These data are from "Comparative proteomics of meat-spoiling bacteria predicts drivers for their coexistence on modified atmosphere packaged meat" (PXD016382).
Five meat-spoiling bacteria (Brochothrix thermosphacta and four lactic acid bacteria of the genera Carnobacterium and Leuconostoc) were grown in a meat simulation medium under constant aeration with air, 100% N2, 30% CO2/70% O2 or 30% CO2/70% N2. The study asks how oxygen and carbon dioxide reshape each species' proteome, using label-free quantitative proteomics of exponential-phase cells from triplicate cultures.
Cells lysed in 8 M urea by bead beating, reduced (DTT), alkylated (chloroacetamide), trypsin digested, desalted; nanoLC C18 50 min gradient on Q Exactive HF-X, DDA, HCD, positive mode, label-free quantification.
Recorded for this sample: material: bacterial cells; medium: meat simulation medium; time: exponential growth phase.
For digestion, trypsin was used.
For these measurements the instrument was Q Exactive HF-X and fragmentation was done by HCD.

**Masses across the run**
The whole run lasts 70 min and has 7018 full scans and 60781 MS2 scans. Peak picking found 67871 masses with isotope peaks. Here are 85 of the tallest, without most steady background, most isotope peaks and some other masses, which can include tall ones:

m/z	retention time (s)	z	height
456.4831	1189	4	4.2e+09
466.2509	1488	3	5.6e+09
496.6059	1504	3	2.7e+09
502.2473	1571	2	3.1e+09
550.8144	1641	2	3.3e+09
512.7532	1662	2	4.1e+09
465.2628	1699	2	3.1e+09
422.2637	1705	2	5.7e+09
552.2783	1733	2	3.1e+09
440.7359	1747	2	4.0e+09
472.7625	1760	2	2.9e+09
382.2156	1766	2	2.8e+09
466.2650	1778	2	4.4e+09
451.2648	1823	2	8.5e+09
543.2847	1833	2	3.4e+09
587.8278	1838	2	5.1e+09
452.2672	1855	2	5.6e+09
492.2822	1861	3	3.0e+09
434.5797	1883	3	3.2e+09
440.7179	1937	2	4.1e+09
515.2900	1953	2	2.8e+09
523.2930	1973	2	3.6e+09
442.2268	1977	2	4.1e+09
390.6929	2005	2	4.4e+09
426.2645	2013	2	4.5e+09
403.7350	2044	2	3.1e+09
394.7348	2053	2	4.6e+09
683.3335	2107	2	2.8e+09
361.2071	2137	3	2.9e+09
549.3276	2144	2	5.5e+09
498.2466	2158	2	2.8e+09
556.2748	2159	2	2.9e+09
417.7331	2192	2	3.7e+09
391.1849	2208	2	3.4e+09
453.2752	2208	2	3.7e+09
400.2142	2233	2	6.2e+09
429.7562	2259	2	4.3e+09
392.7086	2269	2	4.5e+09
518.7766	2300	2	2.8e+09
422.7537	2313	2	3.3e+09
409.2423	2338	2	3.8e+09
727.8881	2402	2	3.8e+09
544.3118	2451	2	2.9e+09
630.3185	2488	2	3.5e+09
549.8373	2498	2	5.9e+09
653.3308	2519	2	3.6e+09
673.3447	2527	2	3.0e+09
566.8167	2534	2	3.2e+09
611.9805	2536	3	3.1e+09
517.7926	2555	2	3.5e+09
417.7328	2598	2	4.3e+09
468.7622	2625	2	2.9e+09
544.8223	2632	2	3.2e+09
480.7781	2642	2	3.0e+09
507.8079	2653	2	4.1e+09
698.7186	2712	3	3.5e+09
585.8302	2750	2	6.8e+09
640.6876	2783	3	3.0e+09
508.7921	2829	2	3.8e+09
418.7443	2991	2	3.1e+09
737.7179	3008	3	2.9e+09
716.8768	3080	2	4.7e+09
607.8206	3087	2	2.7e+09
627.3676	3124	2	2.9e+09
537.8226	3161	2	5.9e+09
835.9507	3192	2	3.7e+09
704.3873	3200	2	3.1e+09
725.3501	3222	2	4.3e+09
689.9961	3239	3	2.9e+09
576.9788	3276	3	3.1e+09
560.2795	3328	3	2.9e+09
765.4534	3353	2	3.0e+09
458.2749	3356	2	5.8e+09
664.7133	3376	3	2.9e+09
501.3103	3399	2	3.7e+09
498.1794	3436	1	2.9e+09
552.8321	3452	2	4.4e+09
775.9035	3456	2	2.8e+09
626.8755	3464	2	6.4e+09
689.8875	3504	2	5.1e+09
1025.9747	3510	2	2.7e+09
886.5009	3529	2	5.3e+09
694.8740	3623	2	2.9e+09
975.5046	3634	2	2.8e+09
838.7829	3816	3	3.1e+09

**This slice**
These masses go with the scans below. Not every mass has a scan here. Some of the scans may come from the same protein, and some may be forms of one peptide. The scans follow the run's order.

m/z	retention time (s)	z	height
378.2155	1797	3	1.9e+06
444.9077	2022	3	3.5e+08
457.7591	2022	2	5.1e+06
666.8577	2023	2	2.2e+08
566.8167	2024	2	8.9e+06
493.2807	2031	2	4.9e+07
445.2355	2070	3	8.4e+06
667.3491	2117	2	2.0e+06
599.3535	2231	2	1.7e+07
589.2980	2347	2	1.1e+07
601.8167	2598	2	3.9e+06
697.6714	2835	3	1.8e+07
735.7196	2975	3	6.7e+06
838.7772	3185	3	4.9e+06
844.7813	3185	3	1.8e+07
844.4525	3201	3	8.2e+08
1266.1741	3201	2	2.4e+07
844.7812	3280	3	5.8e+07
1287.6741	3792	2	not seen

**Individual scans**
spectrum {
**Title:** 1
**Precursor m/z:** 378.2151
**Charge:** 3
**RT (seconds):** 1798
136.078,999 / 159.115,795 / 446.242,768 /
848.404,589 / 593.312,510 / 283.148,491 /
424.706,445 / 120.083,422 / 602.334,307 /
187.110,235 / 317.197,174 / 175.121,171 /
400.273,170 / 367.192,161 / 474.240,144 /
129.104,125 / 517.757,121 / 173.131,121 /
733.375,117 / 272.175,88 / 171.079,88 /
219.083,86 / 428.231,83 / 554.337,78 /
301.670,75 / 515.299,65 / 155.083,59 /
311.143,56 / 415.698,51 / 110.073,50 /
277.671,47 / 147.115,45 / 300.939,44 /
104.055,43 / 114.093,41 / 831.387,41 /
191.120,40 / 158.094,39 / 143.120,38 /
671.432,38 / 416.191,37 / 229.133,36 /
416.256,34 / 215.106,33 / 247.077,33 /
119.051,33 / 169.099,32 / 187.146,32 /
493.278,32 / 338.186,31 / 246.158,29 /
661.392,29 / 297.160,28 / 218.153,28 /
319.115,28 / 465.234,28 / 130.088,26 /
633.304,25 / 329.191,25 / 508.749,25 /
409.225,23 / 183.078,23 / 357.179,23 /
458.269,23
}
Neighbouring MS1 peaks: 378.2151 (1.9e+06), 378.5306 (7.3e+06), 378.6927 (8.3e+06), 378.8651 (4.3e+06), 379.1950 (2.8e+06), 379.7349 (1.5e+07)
Match: unknown

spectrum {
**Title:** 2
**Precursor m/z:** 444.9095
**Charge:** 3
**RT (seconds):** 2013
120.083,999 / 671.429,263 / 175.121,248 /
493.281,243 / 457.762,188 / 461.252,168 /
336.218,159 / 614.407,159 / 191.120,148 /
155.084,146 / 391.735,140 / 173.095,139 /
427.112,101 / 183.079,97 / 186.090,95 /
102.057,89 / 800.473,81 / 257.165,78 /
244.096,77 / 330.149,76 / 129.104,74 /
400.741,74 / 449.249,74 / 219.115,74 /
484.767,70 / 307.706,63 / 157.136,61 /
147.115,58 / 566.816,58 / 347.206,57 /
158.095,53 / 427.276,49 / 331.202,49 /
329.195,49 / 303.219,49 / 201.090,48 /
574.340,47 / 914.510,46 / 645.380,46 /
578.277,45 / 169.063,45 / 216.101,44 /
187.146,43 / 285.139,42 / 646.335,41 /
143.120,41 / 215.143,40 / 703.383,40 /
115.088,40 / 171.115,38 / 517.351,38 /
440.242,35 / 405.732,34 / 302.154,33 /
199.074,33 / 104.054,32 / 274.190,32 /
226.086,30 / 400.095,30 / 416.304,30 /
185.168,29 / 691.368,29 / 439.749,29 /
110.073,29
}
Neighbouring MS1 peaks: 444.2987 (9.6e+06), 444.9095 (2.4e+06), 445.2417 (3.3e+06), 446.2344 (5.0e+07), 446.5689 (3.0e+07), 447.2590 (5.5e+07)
Match: EAFANEGPTLKR
Conf.: confident, 99%
Protein: Large ribosomal subunit protein uL22 (rplV, A0AB35G097)
Peaks accounted for: 102.057 -> a1; 120.083 -> immonium F; 155.084 -> int. GP; 158.095 -> y1-NH3; 173.095 -> a2; 175.121 -> y1; 183.079 -> b2-H2O; 186.090 -> int. AN; 187.146 -> int. TL-CO; 191.120 -> int. AF-CO; 201.090 -> b2; 215.143 -> int. TL; 216.101 -> int. NE-CO; 219.115 -> int. AF; 226.086 -> int. NE-H2O; 244.096 -> int. NE; 303.219 -> y2; 307.706 -> y5²⁺; 330.149 -> b3-H2O; 336.218 -> y6²⁺; 391.735 -> y7-H2O²⁺; 400.741 -> y7²⁺; 416.304 -> y3; 449.249 -> y8-NH3²⁺; 457.762 -> y8²⁺; 484.767 -> y9-NH3²⁺; 493.281 -> y9²⁺; 517.351 -> y4; 566.816 -> y10²⁺; 614.407 -> y5; 671.429 -> y6; 800.473 -> y7; 914.510 -> y8

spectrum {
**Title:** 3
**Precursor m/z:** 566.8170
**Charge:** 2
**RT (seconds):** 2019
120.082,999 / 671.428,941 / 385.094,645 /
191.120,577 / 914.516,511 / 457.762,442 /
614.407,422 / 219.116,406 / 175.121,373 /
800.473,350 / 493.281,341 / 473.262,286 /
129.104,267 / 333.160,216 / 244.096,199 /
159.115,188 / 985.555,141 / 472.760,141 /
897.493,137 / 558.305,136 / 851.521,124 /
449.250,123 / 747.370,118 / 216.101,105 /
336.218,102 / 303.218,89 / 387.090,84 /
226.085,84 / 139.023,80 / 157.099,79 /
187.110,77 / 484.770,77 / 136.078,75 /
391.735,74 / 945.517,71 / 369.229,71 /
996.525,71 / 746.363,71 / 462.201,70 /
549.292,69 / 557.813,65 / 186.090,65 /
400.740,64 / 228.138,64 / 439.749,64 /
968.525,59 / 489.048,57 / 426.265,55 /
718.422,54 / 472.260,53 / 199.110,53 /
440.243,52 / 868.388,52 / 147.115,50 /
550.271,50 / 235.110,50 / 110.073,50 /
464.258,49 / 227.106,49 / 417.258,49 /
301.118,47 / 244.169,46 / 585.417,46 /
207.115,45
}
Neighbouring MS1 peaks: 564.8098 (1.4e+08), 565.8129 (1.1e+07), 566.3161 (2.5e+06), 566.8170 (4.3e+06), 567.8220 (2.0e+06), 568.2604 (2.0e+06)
Against scan 2, the neutral mass is about 200.09 Da lighter. The two peak together, so the shorter may have broken off the longer in the ion source. The peaks in common include scan 2's y5, y6, y6²⁺, y7, y7²⁺, y8, y8²⁺ and y9²⁺.
Match: FANEGPTLKR
Conf.: confident, 99%
Protein: Large ribosomal subunit protein uL22 (rplV, A0AB35G097)
Peaks accounted for: 120.082 -> immonium F; 175.121 -> y1; 186.090 -> int. AN; 191.120 -> a2; 199.110 -> int. PT; 216.101 -> int. NE-CO; 219.116 -> b2; 226.085 -> int. NE-H2O; 244.096 -> int. NE; 301.118 -> int. NEG; 303.218 -> y2; 333.160 -> b3; 336.218 -> y6²⁺; 391.735 -> y7-H2O²⁺; 400.740 -> y7²⁺; 449.250 -> y8-NH3²⁺; 457.762 -> y8²⁺; 462.201 -> b4; 484.770 -> y9-NH3²⁺; 493.281 -> y9²⁺; 557.813 -> precursor-H2O²⁺; 558.305 -> precursor-NH3²⁺; 614.407 -> y5; 671.428 -> y6; 800.473 -> y7; 897.493 -> y8-NH3; 914.516 -> y8; 968.525 -> y9-NH3; 985.555 -> y9

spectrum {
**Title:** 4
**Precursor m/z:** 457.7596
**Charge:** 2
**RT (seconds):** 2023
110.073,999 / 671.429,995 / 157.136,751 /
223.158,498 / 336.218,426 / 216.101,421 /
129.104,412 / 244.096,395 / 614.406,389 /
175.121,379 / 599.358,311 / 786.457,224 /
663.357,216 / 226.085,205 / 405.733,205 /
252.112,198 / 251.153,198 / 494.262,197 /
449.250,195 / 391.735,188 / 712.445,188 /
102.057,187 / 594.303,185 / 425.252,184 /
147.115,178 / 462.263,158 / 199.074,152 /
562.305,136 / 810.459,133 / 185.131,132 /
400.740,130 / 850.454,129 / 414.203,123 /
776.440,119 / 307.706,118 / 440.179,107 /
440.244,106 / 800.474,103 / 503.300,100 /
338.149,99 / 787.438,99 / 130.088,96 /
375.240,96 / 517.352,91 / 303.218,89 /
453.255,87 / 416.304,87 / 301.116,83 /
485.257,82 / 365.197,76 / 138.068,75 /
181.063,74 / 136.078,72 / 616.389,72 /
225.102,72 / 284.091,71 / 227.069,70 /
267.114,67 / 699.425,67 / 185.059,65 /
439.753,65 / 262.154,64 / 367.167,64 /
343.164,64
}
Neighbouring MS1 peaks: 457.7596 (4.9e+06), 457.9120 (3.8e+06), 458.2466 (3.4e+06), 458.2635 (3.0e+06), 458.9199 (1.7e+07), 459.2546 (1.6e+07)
Against scan 3, this peptide measures about 218.11 Da lighter. The two peak together, so the shorter may have broken off the longer in the ion source. Recurring here: that scan's y1, y2, y5, y6, y6²⁺, y7 and y7²⁺.
Match: NEGPTLKR
Conf.: confident, 99%
Protein: Large ribosomal subunit protein uL22 (rplV, A0AB35G097)
Peaks accounted for: 102.057 -> immonium E; 175.121 -> y1; 216.101 -> a2; 226.085 -> b2-H2O; 227.069 -> b2-NH3; 244.096 -> b2; 284.091 -> b3-NH3; 301.116 -> b3; 303.218 -> y2; 307.706 -> y5²⁺; 336.218 -> y6²⁺; 391.735 -> y7-H2O²⁺; 400.740 -> y7²⁺; 416.304 -> y3; 449.250 -> precursor-NH3²⁺; 517.352 -> y4; 614.406 -> y5; 671.429 -> y6; 800.474 -> y7

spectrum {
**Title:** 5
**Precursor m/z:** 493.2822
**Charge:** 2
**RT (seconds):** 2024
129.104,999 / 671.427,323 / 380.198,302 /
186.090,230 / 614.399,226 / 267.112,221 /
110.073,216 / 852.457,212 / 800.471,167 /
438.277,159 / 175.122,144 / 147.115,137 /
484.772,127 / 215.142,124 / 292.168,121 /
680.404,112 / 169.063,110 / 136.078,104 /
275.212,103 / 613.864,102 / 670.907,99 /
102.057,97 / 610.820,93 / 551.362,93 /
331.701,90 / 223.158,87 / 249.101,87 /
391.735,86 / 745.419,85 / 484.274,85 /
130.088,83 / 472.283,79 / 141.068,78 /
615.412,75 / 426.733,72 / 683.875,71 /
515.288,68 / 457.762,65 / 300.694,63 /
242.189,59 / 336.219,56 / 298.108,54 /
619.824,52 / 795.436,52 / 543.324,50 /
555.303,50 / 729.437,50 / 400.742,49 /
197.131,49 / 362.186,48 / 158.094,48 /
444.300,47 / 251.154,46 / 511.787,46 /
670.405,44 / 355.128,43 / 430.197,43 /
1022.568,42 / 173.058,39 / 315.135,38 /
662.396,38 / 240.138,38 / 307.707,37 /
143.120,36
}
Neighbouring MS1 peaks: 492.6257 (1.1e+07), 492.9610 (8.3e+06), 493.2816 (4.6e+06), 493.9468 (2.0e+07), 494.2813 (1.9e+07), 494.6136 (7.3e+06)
Relative to scan 4, the neutral mass is about 71.05 Da heavier. Recurring here: that scan's y1, y5, y5²⁺, y6, y6²⁺, y7 and y7²⁺. Shifted by that mass: scan 4's b2 to 315.135 (b3 here).
Match: ANEGPTLKR
Conf.: confident, 99%
Protein: Large ribosomal subunit protein uL22 (rplV, A0AB35G097)
Peaks accounted for: 102.057 -> immonium E; 158.094 -> a2; 169.063 -> b2-NH3; 175.122 -> y1; 186.090 -> b2; 298.108 -> b3-NH3; 307.707 -> y5²⁺; 315.135 -> b3; 336.219 -> y6²⁺; 355.128 -> b4-NH3; 391.735 -> y7-H2O²⁺; 400.742 -> y7²⁺; 457.762 -> y8²⁺; 484.274 -> precursor-H2O²⁺; 484.772 -> precursor-NH3²⁺; 614.399 -> y5; 671.427 -> y6; 800.471 -> y7

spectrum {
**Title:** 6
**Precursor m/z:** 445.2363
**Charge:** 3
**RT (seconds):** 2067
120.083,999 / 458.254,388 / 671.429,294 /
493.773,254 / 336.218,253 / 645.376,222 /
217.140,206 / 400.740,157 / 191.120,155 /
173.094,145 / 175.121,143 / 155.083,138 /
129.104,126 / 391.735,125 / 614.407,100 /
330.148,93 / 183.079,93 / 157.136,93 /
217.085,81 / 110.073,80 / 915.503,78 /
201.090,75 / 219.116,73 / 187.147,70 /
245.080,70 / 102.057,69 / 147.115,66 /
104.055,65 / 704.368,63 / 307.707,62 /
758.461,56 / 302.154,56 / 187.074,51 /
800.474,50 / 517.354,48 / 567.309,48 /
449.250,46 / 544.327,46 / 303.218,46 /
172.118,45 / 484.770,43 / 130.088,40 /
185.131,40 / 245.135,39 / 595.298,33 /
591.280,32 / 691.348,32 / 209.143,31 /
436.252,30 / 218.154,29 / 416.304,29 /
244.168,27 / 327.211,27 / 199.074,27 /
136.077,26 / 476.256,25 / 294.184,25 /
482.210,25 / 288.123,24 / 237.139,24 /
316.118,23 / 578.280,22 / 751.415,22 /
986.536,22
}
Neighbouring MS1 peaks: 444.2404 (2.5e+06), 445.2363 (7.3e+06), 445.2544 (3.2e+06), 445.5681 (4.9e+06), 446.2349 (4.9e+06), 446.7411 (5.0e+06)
Against scan 2, this peptide measures about 0.98 Da heavier. Recurring here: scan 2's y3, y4, y5, y5²⁺, y6, y6²⁺, y7 and y7²⁺. Moved by the same mass, divided by the ion's charge: scan 2's y8 to 915.503, y8²⁺ to 458.254, y9²⁺ to 493.773, y10²⁺ to 567.309.
Match: EAFAN[+0.9840]EGPTLKR
Conf.: confident, 99%
Protein: Large ribosomal subunit protein uL22 (rplV, A0AB35G097)
Peaks accounted for: 102.057 -> a1; 120.083 -> immonium F; 155.083 -> int. GP; 173.094 -> a2; 175.121 -> y1; 183.079 -> b2-H2O; 187.074 -> int. AN[+0.9840]; 191.120 -> int. AF-CO; 201.090 -> b2; 217.085 -> int. N[+0.9840]E-CO; 219.116 -> int. AF; 245.080 -> int. N[+0.9840]E; 303.218 -> y2; 307.707 -> y5²⁺; 316.118 -> int. AN[+0.9840]E; 327.211 -> y6-H2O²⁺; 330.148 -> b3-H2O; 336.218 -> y6²⁺; 391.735 -> y7-H2O²⁺; 400.740 -> y7²⁺; 416.304 -> y3; 449.250 -> y8-H2O²⁺; 458.254 -> y8²⁺; 484.770 -> y9-H2O²⁺; 493.773 -> y9²⁺; 517.354 -> y4; 567.309 -> y10²⁺; 614.407 -> y5; 671.429 -> y6; 800.474 -> y7; 915.503 -> y8; 986.536 -> y9

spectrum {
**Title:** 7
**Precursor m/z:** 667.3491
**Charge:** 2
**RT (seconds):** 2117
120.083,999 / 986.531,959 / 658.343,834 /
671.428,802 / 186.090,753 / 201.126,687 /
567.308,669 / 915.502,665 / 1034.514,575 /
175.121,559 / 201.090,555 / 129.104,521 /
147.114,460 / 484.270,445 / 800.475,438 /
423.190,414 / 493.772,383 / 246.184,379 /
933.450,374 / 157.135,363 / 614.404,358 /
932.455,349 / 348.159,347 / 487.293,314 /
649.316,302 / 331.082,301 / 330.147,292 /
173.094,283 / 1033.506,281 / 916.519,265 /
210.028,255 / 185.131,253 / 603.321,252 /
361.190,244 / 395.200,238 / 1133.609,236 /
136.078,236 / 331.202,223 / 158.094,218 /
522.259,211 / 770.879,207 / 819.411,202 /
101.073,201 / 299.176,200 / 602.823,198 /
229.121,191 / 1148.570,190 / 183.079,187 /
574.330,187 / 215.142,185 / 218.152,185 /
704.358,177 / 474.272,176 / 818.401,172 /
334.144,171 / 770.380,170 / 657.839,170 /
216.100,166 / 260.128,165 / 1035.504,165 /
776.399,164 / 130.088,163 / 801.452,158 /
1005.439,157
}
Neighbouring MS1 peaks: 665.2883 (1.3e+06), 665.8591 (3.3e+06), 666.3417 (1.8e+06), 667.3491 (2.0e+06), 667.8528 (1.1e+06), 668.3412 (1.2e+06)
Same neutral mass as scan 6, at another charge. Recurring here: that scan's y1, y5, y6, y7, y8, y9, y9²⁺ and y10²⁺.
Match: EAFAN[+0.9840]EGPTLKR
Conf.: confident, 98%
Protein: Large ribosomal subunit protein uL22 (rplV, A0AB35G097)
Peaks accounted for: 120.083 -> immonium F; 158.094 -> y1-NH3; 173.094 -> a2; 175.121 -> y1; 183.079 -> b2-H2O; 201.090 -> b2; 215.142 -> int. TL; 330.147 -> b3-H2O; 334.144 -> int. FAN[+0.9840]; 348.159 -> b3; 493.772 -> y9²⁺; 567.308 -> y10²⁺; 602.823 -> y11²⁺; 603.321 -> y11²⁺+i; 614.404 -> y5; 658.343 -> precursor-H2O²⁺; 671.428 -> y6; 800.475 -> y7; 915.502 -> y8; 986.531 -> y9; 1133.609 -> y10

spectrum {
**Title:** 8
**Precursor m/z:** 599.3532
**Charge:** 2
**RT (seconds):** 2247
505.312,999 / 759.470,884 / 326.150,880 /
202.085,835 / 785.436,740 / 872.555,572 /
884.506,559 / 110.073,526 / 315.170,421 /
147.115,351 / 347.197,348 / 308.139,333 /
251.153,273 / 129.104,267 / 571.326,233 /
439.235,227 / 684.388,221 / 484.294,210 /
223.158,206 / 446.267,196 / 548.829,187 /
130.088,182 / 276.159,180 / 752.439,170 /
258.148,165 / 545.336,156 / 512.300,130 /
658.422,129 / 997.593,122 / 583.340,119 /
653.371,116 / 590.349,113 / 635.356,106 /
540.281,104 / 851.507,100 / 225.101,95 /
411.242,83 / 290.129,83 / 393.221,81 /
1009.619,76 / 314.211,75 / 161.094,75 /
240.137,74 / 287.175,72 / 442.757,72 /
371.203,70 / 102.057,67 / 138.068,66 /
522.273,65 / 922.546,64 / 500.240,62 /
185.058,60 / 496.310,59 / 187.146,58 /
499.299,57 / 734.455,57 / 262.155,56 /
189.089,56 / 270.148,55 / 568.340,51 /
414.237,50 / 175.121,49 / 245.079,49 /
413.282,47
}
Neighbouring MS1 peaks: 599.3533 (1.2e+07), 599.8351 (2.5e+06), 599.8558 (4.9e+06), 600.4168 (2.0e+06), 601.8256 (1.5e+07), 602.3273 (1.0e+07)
Match: TSHITIVVAEK
Conf.: confident, 99%
Protein: Large ribosomal subunit protein uL22 (rplV, A0AB35G097)
Peaks accounted for: 102.057 -> immonium E; 110.073 -> immonium H; 129.104 -> y1-H2O; 130.088 -> y1-NH3; 147.115 -> y1; 161.094 -> a2; 189.089 -> b2; 223.158 -> int. HI-CO; 225.101 -> int. SH; 251.153 -> int. HI; 258.148 -> y2-H2O; 276.159 -> y2; 308.139 -> b3-H2O; 314.211 -> int. TIV; 326.150 -> b3; 347.197 -> y3; 411.242 -> a4; 413.282 -> int. TIVV; 439.235 -> b4; 446.267 -> y4; 496.310 -> y9-H2O²⁺; 505.312 -> y9²⁺; 522.273 -> b5-H2O; 540.281 -> b5; 545.336 -> y5; 548.829 -> y10²⁺; 590.349 -> precursor-H2O²⁺; 635.356 -> b6-H2O; 653.371 -> b6; 658.422 -> y6; 752.439 -> b7; 759.470 -> y7; 851.507 -> b8; 872.555 -> y8; 922.546 -> b9; 1009.619 -> y9

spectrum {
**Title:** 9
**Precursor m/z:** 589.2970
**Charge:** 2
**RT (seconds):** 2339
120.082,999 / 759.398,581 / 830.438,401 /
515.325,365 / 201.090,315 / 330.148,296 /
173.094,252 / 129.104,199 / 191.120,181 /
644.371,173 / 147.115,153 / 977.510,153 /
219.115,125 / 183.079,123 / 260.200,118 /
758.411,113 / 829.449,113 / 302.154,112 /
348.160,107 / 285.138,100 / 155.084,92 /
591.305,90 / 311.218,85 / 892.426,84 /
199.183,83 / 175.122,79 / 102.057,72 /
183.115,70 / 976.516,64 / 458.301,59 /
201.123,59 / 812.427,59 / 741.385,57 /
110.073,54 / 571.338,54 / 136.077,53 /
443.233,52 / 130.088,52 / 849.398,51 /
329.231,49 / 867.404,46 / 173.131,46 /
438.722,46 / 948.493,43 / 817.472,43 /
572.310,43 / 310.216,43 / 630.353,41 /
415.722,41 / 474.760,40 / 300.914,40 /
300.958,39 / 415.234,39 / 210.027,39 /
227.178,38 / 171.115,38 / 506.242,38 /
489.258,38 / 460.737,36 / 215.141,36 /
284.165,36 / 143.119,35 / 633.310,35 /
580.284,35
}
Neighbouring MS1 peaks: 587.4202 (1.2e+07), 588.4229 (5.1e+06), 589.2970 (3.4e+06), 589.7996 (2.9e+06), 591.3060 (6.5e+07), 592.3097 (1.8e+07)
Relative to scan 7, this peptide measures about 156.10 Da lighter. Recurring here: that scan's b2 and b3. Moved by the same mass: scan 7's y5 to 458.301 (y4 here), y6 to 515.325 (y5 here), y7 to 644.371 (y6 here), y8 to 759.398 (y7 here), y9 to 830.438 (y8 here).
Match: EAFAN[+0.9840]EGPTLK
Conf.: confident, 99%
Protein: Large ribosomal subunit protein uL22 (rplV, A0AB35G097)
Peaks accounted for: 102.057 -> a1; 120.082 -> immonium F; 129.104 -> y1-H2O; 130.088 -> y1-NH3; 147.115 -> y1; 155.084 -> int. GP; 173.094 -> a2; 183.079 -> b2-H2O; 191.120 -> int. AF-CO; 201.090 -> b2; 215.141 -> int. TL; 219.115 -> int. AF; 260.200 -> y2; 330.148 -> b3-H2O; 348.160 -> b3; 415.722 -> y8²⁺; 458.301 -> y4; 489.258 -> y9²⁺; 515.325 -> y5; 644.371 -> y6; 741.385 -> y7-H2O; 759.398 -> y7; 812.427 -> y8-H2O; 830.438 -> y8; 977.510 -> y9

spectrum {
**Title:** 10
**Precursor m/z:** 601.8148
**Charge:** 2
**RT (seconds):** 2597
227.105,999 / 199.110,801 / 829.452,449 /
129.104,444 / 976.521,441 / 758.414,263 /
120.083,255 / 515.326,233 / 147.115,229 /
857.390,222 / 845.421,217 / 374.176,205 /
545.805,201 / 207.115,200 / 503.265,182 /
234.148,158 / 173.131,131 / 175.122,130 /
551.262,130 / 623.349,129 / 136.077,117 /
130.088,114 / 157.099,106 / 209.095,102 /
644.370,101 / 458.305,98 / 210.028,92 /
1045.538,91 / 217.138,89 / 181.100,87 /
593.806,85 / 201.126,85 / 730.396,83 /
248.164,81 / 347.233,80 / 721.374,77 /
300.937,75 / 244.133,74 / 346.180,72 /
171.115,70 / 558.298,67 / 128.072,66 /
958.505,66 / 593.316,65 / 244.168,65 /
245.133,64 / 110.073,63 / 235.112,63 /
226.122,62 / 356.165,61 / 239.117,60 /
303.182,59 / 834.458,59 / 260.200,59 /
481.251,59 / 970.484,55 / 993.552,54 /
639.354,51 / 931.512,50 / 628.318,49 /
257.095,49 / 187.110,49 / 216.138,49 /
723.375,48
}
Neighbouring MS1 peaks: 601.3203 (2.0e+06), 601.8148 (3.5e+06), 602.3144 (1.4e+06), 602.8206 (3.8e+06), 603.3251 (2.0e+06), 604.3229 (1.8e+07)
Against scan 9, this peptide measures about 25.04 Da heavier. Shared peaks include scan 9's y1, y2, y4, y5 and y6.
Match: [+26.0157]-EAFANEGPTLK
Conf.: likely, 80%
Other possibilities: something unlisted, unlikely, 20%
Protein: Large ribosomal subunit protein uL22 (rplV, A0AB35G097), if the peptide is right
Peaks accounted for: 120.083 -> immonium F; 128.072 -> a1; 129.104 -> y1-H2O; 130.088 -> y1-NH3; 147.115 -> y1; 199.110 -> a2; 209.095 -> b2-H2O; 227.105 -> b2; 260.200 -> y2; 346.180 -> a3; 356.165 -> b3-H2O; 374.176 -> b3; 458.305 -> y4; 515.326 -> y5; 644.370 -> y6; 758.414 -> y7; 829.452 -> y8; 958.505 -> y9-H2O; 976.521 -> y9

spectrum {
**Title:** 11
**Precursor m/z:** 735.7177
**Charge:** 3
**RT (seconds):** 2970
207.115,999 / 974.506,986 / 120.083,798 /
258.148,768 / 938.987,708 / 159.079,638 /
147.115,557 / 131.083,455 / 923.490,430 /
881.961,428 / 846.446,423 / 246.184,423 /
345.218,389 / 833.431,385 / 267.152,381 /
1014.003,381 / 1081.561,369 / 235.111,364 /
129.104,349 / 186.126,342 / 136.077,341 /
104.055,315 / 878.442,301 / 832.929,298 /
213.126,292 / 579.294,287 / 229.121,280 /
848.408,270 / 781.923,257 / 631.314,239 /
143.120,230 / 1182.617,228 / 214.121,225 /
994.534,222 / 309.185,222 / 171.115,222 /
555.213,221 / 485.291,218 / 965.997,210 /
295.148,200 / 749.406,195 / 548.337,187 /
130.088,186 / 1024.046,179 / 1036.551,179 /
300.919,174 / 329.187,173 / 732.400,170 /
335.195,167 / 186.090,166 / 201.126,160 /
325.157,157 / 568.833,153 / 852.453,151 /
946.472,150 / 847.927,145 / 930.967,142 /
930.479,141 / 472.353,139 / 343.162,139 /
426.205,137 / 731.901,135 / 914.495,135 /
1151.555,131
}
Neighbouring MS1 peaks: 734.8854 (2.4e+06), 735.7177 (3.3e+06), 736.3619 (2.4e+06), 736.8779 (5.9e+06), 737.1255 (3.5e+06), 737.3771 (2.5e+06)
Match: SAVANAENNFSLDREDLIVK
Conf.: probable, 90%
Protein: Large ribosomal subunit protein uL22 (rplV, A0AB35G097)
Peaks accounted for: 120.083 -> immonium F; 129.104 -> y1-H2O; 130.088 -> y1-NH3; 131.083 -> a2; 147.115 -> y1; 159.079 -> b2; 246.184 -> y2; 258.148 -> b3; 329.187 -> b4; 426.205 -> b5-NH3; 472.353 -> y4; 781.923 -> y13²⁺; 846.446 -> y14²⁺; 881.961 -> y15²⁺; 930.479 -> y16-NH3²⁺; 938.987 -> y16²⁺; 965.997 -> y17-NH3²⁺; 974.506 -> y17²⁺; 1024.046 -> y18²⁺

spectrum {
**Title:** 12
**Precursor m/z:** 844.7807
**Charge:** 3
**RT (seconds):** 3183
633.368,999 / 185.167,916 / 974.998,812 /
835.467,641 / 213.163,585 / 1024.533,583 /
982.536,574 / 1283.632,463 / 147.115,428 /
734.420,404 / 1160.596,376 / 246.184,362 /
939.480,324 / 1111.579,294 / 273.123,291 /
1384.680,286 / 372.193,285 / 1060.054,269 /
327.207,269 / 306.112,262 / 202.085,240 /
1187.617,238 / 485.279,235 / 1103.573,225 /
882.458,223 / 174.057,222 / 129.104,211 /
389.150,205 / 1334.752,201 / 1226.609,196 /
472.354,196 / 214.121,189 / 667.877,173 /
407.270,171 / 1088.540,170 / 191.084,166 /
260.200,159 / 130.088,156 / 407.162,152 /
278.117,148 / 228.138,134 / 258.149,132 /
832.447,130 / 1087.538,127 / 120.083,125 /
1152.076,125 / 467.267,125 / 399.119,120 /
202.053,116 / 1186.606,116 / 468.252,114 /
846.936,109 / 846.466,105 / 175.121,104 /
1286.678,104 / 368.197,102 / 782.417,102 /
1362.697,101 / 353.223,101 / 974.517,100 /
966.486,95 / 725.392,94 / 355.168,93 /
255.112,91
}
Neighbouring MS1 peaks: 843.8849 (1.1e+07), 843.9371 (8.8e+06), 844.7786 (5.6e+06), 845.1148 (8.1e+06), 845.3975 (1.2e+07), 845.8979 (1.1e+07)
Compared with scan 11, this peptide measures about 327.19 Da heavier. The peaks in common include that scan's y1, y2 and y4.
Match: VLNSAVANAENN[+0.9840]FSLDREDLIVK
Conf.: probable, 95%
Protein: Large ribosomal subunit protein uL22 (rplV, A0AB35G097)
Peaks accounted for: 120.083 -> immonium F; 129.104 -> y1-H2O; 130.088 -> y1-NH3; 147.115 -> y1; 185.167 -> a2; 202.085 -> int. NS; 213.163 -> b2; 228.138 -> int. LN; 246.184 -> y2; 255.112 -> int. NSA-H2O; 258.149 -> int. SAV; 273.123 -> int. NSA; 327.207 -> b3; 372.193 -> int. NSAV; 467.267 -> b5-H2O; 468.252 -> b5-NH3; 472.354 -> y4; 485.279 -> b5; 667.877 -> y11²⁺; 725.392 -> y12²⁺; 782.417 -> y13²⁺; 846.936 -> y14²⁺; 882.458 -> y15²⁺; 939.480 -> y16²⁺; 966.486 -> y17-NH3²⁺; 974.998 -> y17²⁺; 1024.533 -> y18²⁺; 1060.054 -> y19²⁺; 1087.538 -> b20²⁺; 1103.573 -> y20²⁺; 1152.076 -> y21-NH3²⁺; 1160.596 -> y21²⁺; 1334.752 -> y11

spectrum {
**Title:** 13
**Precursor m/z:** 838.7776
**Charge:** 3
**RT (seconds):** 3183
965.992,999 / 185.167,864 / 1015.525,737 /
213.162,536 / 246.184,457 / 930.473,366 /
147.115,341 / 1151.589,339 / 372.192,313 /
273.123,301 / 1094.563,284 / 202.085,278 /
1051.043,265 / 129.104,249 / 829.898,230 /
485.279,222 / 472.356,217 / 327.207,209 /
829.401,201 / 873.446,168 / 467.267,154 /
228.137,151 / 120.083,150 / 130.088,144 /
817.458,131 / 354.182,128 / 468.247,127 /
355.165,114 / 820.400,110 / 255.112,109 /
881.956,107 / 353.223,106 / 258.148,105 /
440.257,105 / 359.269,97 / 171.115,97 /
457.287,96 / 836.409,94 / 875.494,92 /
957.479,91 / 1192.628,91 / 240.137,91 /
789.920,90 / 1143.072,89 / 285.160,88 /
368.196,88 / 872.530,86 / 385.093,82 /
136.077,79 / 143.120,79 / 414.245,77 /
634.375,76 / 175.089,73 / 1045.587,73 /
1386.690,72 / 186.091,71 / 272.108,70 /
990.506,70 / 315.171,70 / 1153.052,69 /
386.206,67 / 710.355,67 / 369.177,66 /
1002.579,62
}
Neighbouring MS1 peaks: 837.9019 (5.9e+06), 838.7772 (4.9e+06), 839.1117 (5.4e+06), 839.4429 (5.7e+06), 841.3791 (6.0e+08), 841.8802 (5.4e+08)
Match: VLNSAVANAEN[-17.0265]NFSLDREDLIVK
Conf.: unlikely, 30%
Other possibilities: VLNSAVANAENN[-17.0265]FSLDREDLIVK, unlikely, 30%; VLNSAVAN[-17.0265]AENNFSLDREDLIVK, unlikely, 15%; something unlisted, unlikely, 25%
The doubt is over which residue is modified.
Protein: Large ribosomal subunit protein uL22 (rplV, A0AB35G097), if the peptide is right
Fragments explained for the first candidate: 120.083 -> immonium F; 129.104 -> y1-H2O; 130.088 -> y1-NH3; 143.120 -> int. AV-CO; 147.115 -> y1; 171.115 -> int. AV; 185.167 -> a2; 186.091 -> int. AN; 202.085 -> int. NS; 213.162 -> b2; 228.137 -> int. LN; 240.137 -> int. SAV-H2O; 246.184 -> y2; 255.112 -> int. NSA-H2O; 258.148 -> int. SAV; 273.123 -> int. NSA; 285.160 -> int. VAN; 315.171 -> int. LNS; 327.207 -> b3; 359.269 -> y3; 372.192 -> int. NSAV; 386.206 -> int. LNSA; 414.245 -> b4; 467.267 -> b5-H2O; 468.247 -> b5-NH3; 472.356 -> y4; 485.279 -> b5; 872.530 -> y7; 873.446 -> y15²⁺; 930.473 -> y16²⁺; 957.479 -> y17-NH3²⁺; 965.992 -> y17²⁺; 1015.525 -> y18²⁺; 1051.043 -> y19²⁺; 1094.563 -> y20²⁺; 1143.072 -> y21-NH3²⁺; 1151.589 -> y21²⁺

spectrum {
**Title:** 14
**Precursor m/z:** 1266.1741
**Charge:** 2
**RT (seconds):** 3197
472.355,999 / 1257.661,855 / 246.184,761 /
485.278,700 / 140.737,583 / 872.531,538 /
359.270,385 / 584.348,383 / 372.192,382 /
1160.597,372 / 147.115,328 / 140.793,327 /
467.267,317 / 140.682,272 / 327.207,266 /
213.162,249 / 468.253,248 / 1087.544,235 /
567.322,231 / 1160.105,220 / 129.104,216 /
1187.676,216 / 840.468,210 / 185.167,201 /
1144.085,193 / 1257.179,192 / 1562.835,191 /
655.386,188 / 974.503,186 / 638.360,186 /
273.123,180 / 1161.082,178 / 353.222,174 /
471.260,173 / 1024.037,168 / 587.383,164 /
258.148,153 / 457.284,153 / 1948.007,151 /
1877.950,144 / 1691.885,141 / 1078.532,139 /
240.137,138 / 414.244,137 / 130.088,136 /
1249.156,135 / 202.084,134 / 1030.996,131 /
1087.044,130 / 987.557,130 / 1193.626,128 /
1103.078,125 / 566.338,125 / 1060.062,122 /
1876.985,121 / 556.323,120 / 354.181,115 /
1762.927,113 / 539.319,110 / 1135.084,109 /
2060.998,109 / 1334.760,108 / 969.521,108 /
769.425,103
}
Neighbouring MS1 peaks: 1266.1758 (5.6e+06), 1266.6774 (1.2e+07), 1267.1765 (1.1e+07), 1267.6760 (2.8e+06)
Relative to scan 12, the neutral mass is about 0.99 Da lighter. Recurring here: scan 12's b2, b3, b5, y1, y2, y4 and y11. Moved by the same mass, divided by the ion's charge: scan 12's b20²⁺ to 1087.044, y17²⁺ to 974.503, y18²⁺ to 1024.037, y20²⁺ to 1103.078, y21²⁺ to 1160.105.
Match: VLNSAVANAENNFSLDREDLIVK
Conf.: confident, 99%
Protein: Large ribosomal subunit protein uL22 (rplV, A0AB35G097)
Peaks accounted for: 129.104 -> y1-H2O; 130.088 -> y1-NH3; 147.115 -> y1; 185.167 -> a2; 202.084 -> int. NS; 213.162 -> b2; 240.137 -> int. SAV-H2O; 246.184 -> y2; 258.148 -> int. SAV; 273.123 -> int. NSA; 327.207 -> b3; 359.270 -> y3; 372.192 -> int. NSAV; 414.244 -> b4; 457.284 -> a5; 467.267 -> b5-H2O; 468.253 -> b5-NH3; 472.355 -> y4; 485.278 -> b5; 566.338 -> b6-H2O; 567.322 -> b6-NH3; 584.348 -> b6; 587.383 -> y5; 638.360 -> b7-NH3; 655.386 -> b7; 769.425 -> b8; 840.468 -> b9; 872.531 -> y7; 969.521 -> b10; 974.503 -> y17²⁺; 987.557 -> y8; 1024.037 -> y18²⁺; 1078.532 -> b20-NH3²⁺; 1087.044 -> b20²⁺; 1087.544 -> b20²⁺+i; 1103.078 -> y20²⁺; 1160.105 -> y21²⁺; 1160.597 -> y21²⁺+i; 1187.676 -> y10; 1257.179 -> precursor-H2O²⁺; 1257.661 -> precursor-NH3²⁺; 1334.760 -> y11; 1562.835 -> y13; 1691.885 -> y14; 1762.927 -> y15; 1948.007 -> y17

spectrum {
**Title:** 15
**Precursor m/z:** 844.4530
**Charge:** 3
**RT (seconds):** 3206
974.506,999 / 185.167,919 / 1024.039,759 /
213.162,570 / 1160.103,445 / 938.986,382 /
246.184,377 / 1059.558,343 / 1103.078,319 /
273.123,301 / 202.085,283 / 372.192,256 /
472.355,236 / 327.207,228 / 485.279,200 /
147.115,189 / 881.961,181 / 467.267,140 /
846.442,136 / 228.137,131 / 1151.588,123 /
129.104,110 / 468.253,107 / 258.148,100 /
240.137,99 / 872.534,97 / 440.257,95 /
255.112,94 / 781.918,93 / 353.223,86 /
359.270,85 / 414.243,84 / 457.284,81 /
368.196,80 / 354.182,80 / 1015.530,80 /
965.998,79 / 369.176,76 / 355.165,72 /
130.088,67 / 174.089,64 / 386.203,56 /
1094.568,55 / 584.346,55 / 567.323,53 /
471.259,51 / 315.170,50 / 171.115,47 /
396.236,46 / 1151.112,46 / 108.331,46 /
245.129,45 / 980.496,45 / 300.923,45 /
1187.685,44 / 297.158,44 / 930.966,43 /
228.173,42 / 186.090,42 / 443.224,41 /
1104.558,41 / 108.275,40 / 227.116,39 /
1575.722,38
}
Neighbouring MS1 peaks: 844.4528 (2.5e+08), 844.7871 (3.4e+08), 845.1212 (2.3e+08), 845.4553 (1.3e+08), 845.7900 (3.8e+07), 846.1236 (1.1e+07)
The same neutral mass as scan 14, in a different charge state and at about the same time. The peaks in common include scan 14's y3, y4, y7, y10, y17²⁺, y18²⁺, y20²⁺ and y21²⁺.
Match: VLNSAVANAENNFSLDREDLIVK
Conf.: confident, 99%
Protein: Large ribosomal subunit protein uL22 (rplV, A0AB35G097)
Peaks accounted for: 129.104 -> y1-H2O; 130.088 -> y1-NH3; 147.115 -> y1; 171.115 -> int. AV; 174.089 -> int. NS-CO; 185.167 -> a2; 186.090 -> int. AN; 202.085 -> int. NS; 213.162 -> b2; 228.137 -> int. LN; 228.173 -> y2-H2O; 240.137 -> int. SAV-H2O; 246.184 -> y2; 255.112 -> int. NSA-H2O; 258.148 -> int. SAV; 273.123 -> int. NSA; 297.158 -> int. LNS-H2O; 315.170 -> int. LNS; 327.207 -> b3; 359.270 -> y3; 372.192 -> int. NSAV; 414.243 -> b4; 457.284 -> a5; 467.267 -> b5-H2O; 468.253 -> b5-NH3; 472.355 -> y4; 485.279 -> b5; 567.323 -> b6-NH3; 584.346 -> b6; 781.918 -> y13²⁺; 846.442 -> y14²⁺; 872.534 -> y7; 881.961 -> y15²⁺; 938.986 -> y16²⁺; 965.998 -> y17-NH3²⁺; 974.506 -> y17²⁺; 1015.530 -> y18-NH3²⁺; 1024.039 -> y18²⁺; 1059.558 -> y19²⁺; 1094.568 -> y20-NH3²⁺; 1103.078 -> y20²⁺; 1151.588 -> y21-NH3²⁺; 1160.103 -> y21²⁺; 1187.685 -> y10

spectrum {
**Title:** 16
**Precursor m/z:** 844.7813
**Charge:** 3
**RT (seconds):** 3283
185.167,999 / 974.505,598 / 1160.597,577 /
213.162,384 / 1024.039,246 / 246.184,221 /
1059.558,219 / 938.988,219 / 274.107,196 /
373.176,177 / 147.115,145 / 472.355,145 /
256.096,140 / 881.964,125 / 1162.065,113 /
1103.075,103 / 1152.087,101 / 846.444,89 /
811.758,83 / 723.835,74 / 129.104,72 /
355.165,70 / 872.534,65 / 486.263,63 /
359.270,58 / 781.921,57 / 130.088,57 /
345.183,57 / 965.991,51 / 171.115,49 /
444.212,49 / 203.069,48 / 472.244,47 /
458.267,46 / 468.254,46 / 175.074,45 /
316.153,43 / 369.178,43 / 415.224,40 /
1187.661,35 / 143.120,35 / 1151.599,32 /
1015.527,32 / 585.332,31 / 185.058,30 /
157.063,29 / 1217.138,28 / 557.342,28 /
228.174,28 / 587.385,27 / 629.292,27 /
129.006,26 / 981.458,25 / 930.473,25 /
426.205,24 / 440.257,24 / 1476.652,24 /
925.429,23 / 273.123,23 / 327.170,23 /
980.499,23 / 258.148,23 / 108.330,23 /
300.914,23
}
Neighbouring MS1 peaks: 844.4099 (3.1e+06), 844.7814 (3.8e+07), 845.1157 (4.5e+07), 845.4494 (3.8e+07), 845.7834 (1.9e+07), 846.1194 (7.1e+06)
Same precursor as scan 12, but 2 min later. A modification may sit on another residue here, which would move the fragments between the two sites. The peaks in common include scan 12's b2, y1, y2, y4 and y21²⁺.
Match: VLN[+0.9840]SAVANAENNFSLDREDLIVK
Conf.: confident, 99%
Protein: Large ribosomal subunit protein uL22 (rplV, A0AB35G097)
Peaks accounted for: 129.104 -> y1-H2O; 130.088 -> y1-NH3; 143.120 -> int. AV-CO; 147.115 -> y1; 171.115 -> int. AV; 175.074 -> int. N[+0.9840]S-CO; 185.058 -> int. N[+0.9840]S-H2O; 185.167 -> a2; 203.069 -> int. N[+0.9840]S; 213.162 -> b2; 228.174 -> y2-H2O; 246.184 -> y2; 256.096 -> int. N[+0.9840]SA-H2O; 258.148 -> int. SAV; 274.107 -> int. N[+0.9840]SA; 316.153 -> int. LN[+0.9840]S; 359.270 -> y3; 373.176 -> int. N[+0.9840]SAV; 415.224 -> b4; 458.267 -> a5; 468.254 -> b5-H2O; 472.355 -> y4; 486.263 -> b5; 585.332 -> b6; 587.385 -> y5; 781.921 -> y13²⁺; 811.758 -> y22³⁺; 846.444 -> y14²⁺; 872.534 -> y7; 881.964 -> y15²⁺; 930.473 -> y16-NH3²⁺; 938.988 -> y16²⁺; 965.991 -> y17-NH3²⁺; 974.505 -> y17²⁺; 1015.527 -> y18-NH3²⁺; 1024.039 -> y18²⁺; 1059.558 -> y19²⁺; 1103.075 -> y20²⁺; 1152.087 -> y21-NH3²⁺; 1160.597 -> y21²⁺; 1217.138 -> y22²⁺

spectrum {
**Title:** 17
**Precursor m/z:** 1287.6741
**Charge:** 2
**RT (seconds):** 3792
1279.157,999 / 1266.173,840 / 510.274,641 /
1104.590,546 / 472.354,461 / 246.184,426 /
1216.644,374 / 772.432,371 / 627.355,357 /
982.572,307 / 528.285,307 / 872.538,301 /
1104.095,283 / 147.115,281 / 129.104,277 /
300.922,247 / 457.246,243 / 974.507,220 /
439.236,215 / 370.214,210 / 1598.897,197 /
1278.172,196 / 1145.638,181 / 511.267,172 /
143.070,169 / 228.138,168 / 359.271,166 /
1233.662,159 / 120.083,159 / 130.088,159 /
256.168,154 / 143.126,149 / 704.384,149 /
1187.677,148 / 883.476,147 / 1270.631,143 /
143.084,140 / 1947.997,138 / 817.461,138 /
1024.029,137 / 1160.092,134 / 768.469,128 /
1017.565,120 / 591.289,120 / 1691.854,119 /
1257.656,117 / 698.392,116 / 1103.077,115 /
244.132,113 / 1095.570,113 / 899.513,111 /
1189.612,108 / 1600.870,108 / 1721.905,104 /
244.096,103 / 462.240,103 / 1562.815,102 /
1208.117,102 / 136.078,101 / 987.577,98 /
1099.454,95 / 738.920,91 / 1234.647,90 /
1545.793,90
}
Against scan 15, the neutral mass is about 43.00 Da heavier. Shared peaks include that scan's y3, y4, y7, y10, y17²⁺, y18²⁺, y20²⁺ and y21²⁺. Shifted by that mass: scan 15's b4 to 457.246, b5 to 528.285, b6 to 627.355.
Match: [+43.0058]-VLNSAVANAENNFSLDREDLIVK
Conf.: probable, 90%
Protein: Large ribosomal subunit protein uL22 (rplV, A0AB35G097)
Peaks accounted for: 120.083 -> immonium F; 129.104 -> y1-H2O; 130.088 -> y1-NH3; 143.084 -> b1; 147.115 -> y1; 228.138 -> int. LN; 244.096 -> int. EN; 246.184 -> y2; 256.168 -> b2; 359.271 -> y3; 370.214 -> b3; 439.236 -> b4-H2O; 457.246 -> b4; 462.240 -> int. NFSL; 472.354 -> y4; 510.274 -> b5-H2O; 528.285 -> b5; 627.355 -> b6; 698.392 -> b7; 872.538 -> y7; 883.476 -> b9; 974.507 -> y17²⁺; 1024.029 -> y18²⁺; 1103.077 -> y20²⁺; 1160.092 -> y21²⁺; 1187.677 -> y10; 1208.117 -> y22-NH3²⁺; 1216.644 -> y22²⁺; 1279.157 -> precursor-NH3²⁺; 1545.793 -> y13-NH3; 1562.815 -> y13; 1947.997 -> y17

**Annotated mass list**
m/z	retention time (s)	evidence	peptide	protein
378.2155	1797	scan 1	unknown	-
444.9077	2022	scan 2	EAFANEGPTLKR	rplV
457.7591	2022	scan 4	NEGPTLKR	rplV
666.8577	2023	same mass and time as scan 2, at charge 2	EAFANEGPTLKR	rplV
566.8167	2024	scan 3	FANEGPTLKR	rplV
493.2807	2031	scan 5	ANEGPTLKR	rplV
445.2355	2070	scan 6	EAFAN[+0.9840]EGPTLKR	rplV
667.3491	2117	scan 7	EAFAN[+0.9840]EGPTLKR	rplV
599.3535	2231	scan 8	TSHITIVVAEK	rplV
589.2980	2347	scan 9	EAFAN[+0.9840]EGPTLK	rplV
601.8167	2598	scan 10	[+26.0157]-EAFANEGPTLK (uncertain)	rplV, if the peptide is right
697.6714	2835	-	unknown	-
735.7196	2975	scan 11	SAVANAENNFSLDREDLIVK	rplV
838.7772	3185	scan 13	VLNSAVANAEN[-17.0265]NFSLDREDLIVK (only a guess)	rplV, if the peptide is right
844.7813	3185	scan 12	VLNSAVANAENN[+0.9840]FSLDREDLIVK	rplV
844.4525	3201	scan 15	VLNSAVANAENNFSLDREDLIVK	rplV
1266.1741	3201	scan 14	VLNSAVANAENNFSLDREDLIVK	rplV
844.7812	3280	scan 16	VLN[+0.9840]SAVANAENNFSLDREDLIVK	rplV
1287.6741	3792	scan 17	[+43.0058]-VLNSAVANAENNFSLDREDLIVK	rplV

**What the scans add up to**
- Scans 2, 3, 4, 5, 6, 7, 8, 9, 11, 12, 14, 15, 16 and 17: 8 peptides of Large ribosomal subunit protein uL22 (rplV, A0AB35G097). These scans cover residues 55-89 and 105-115 of its 118 residues. Scans 10 and 13 may belong here too.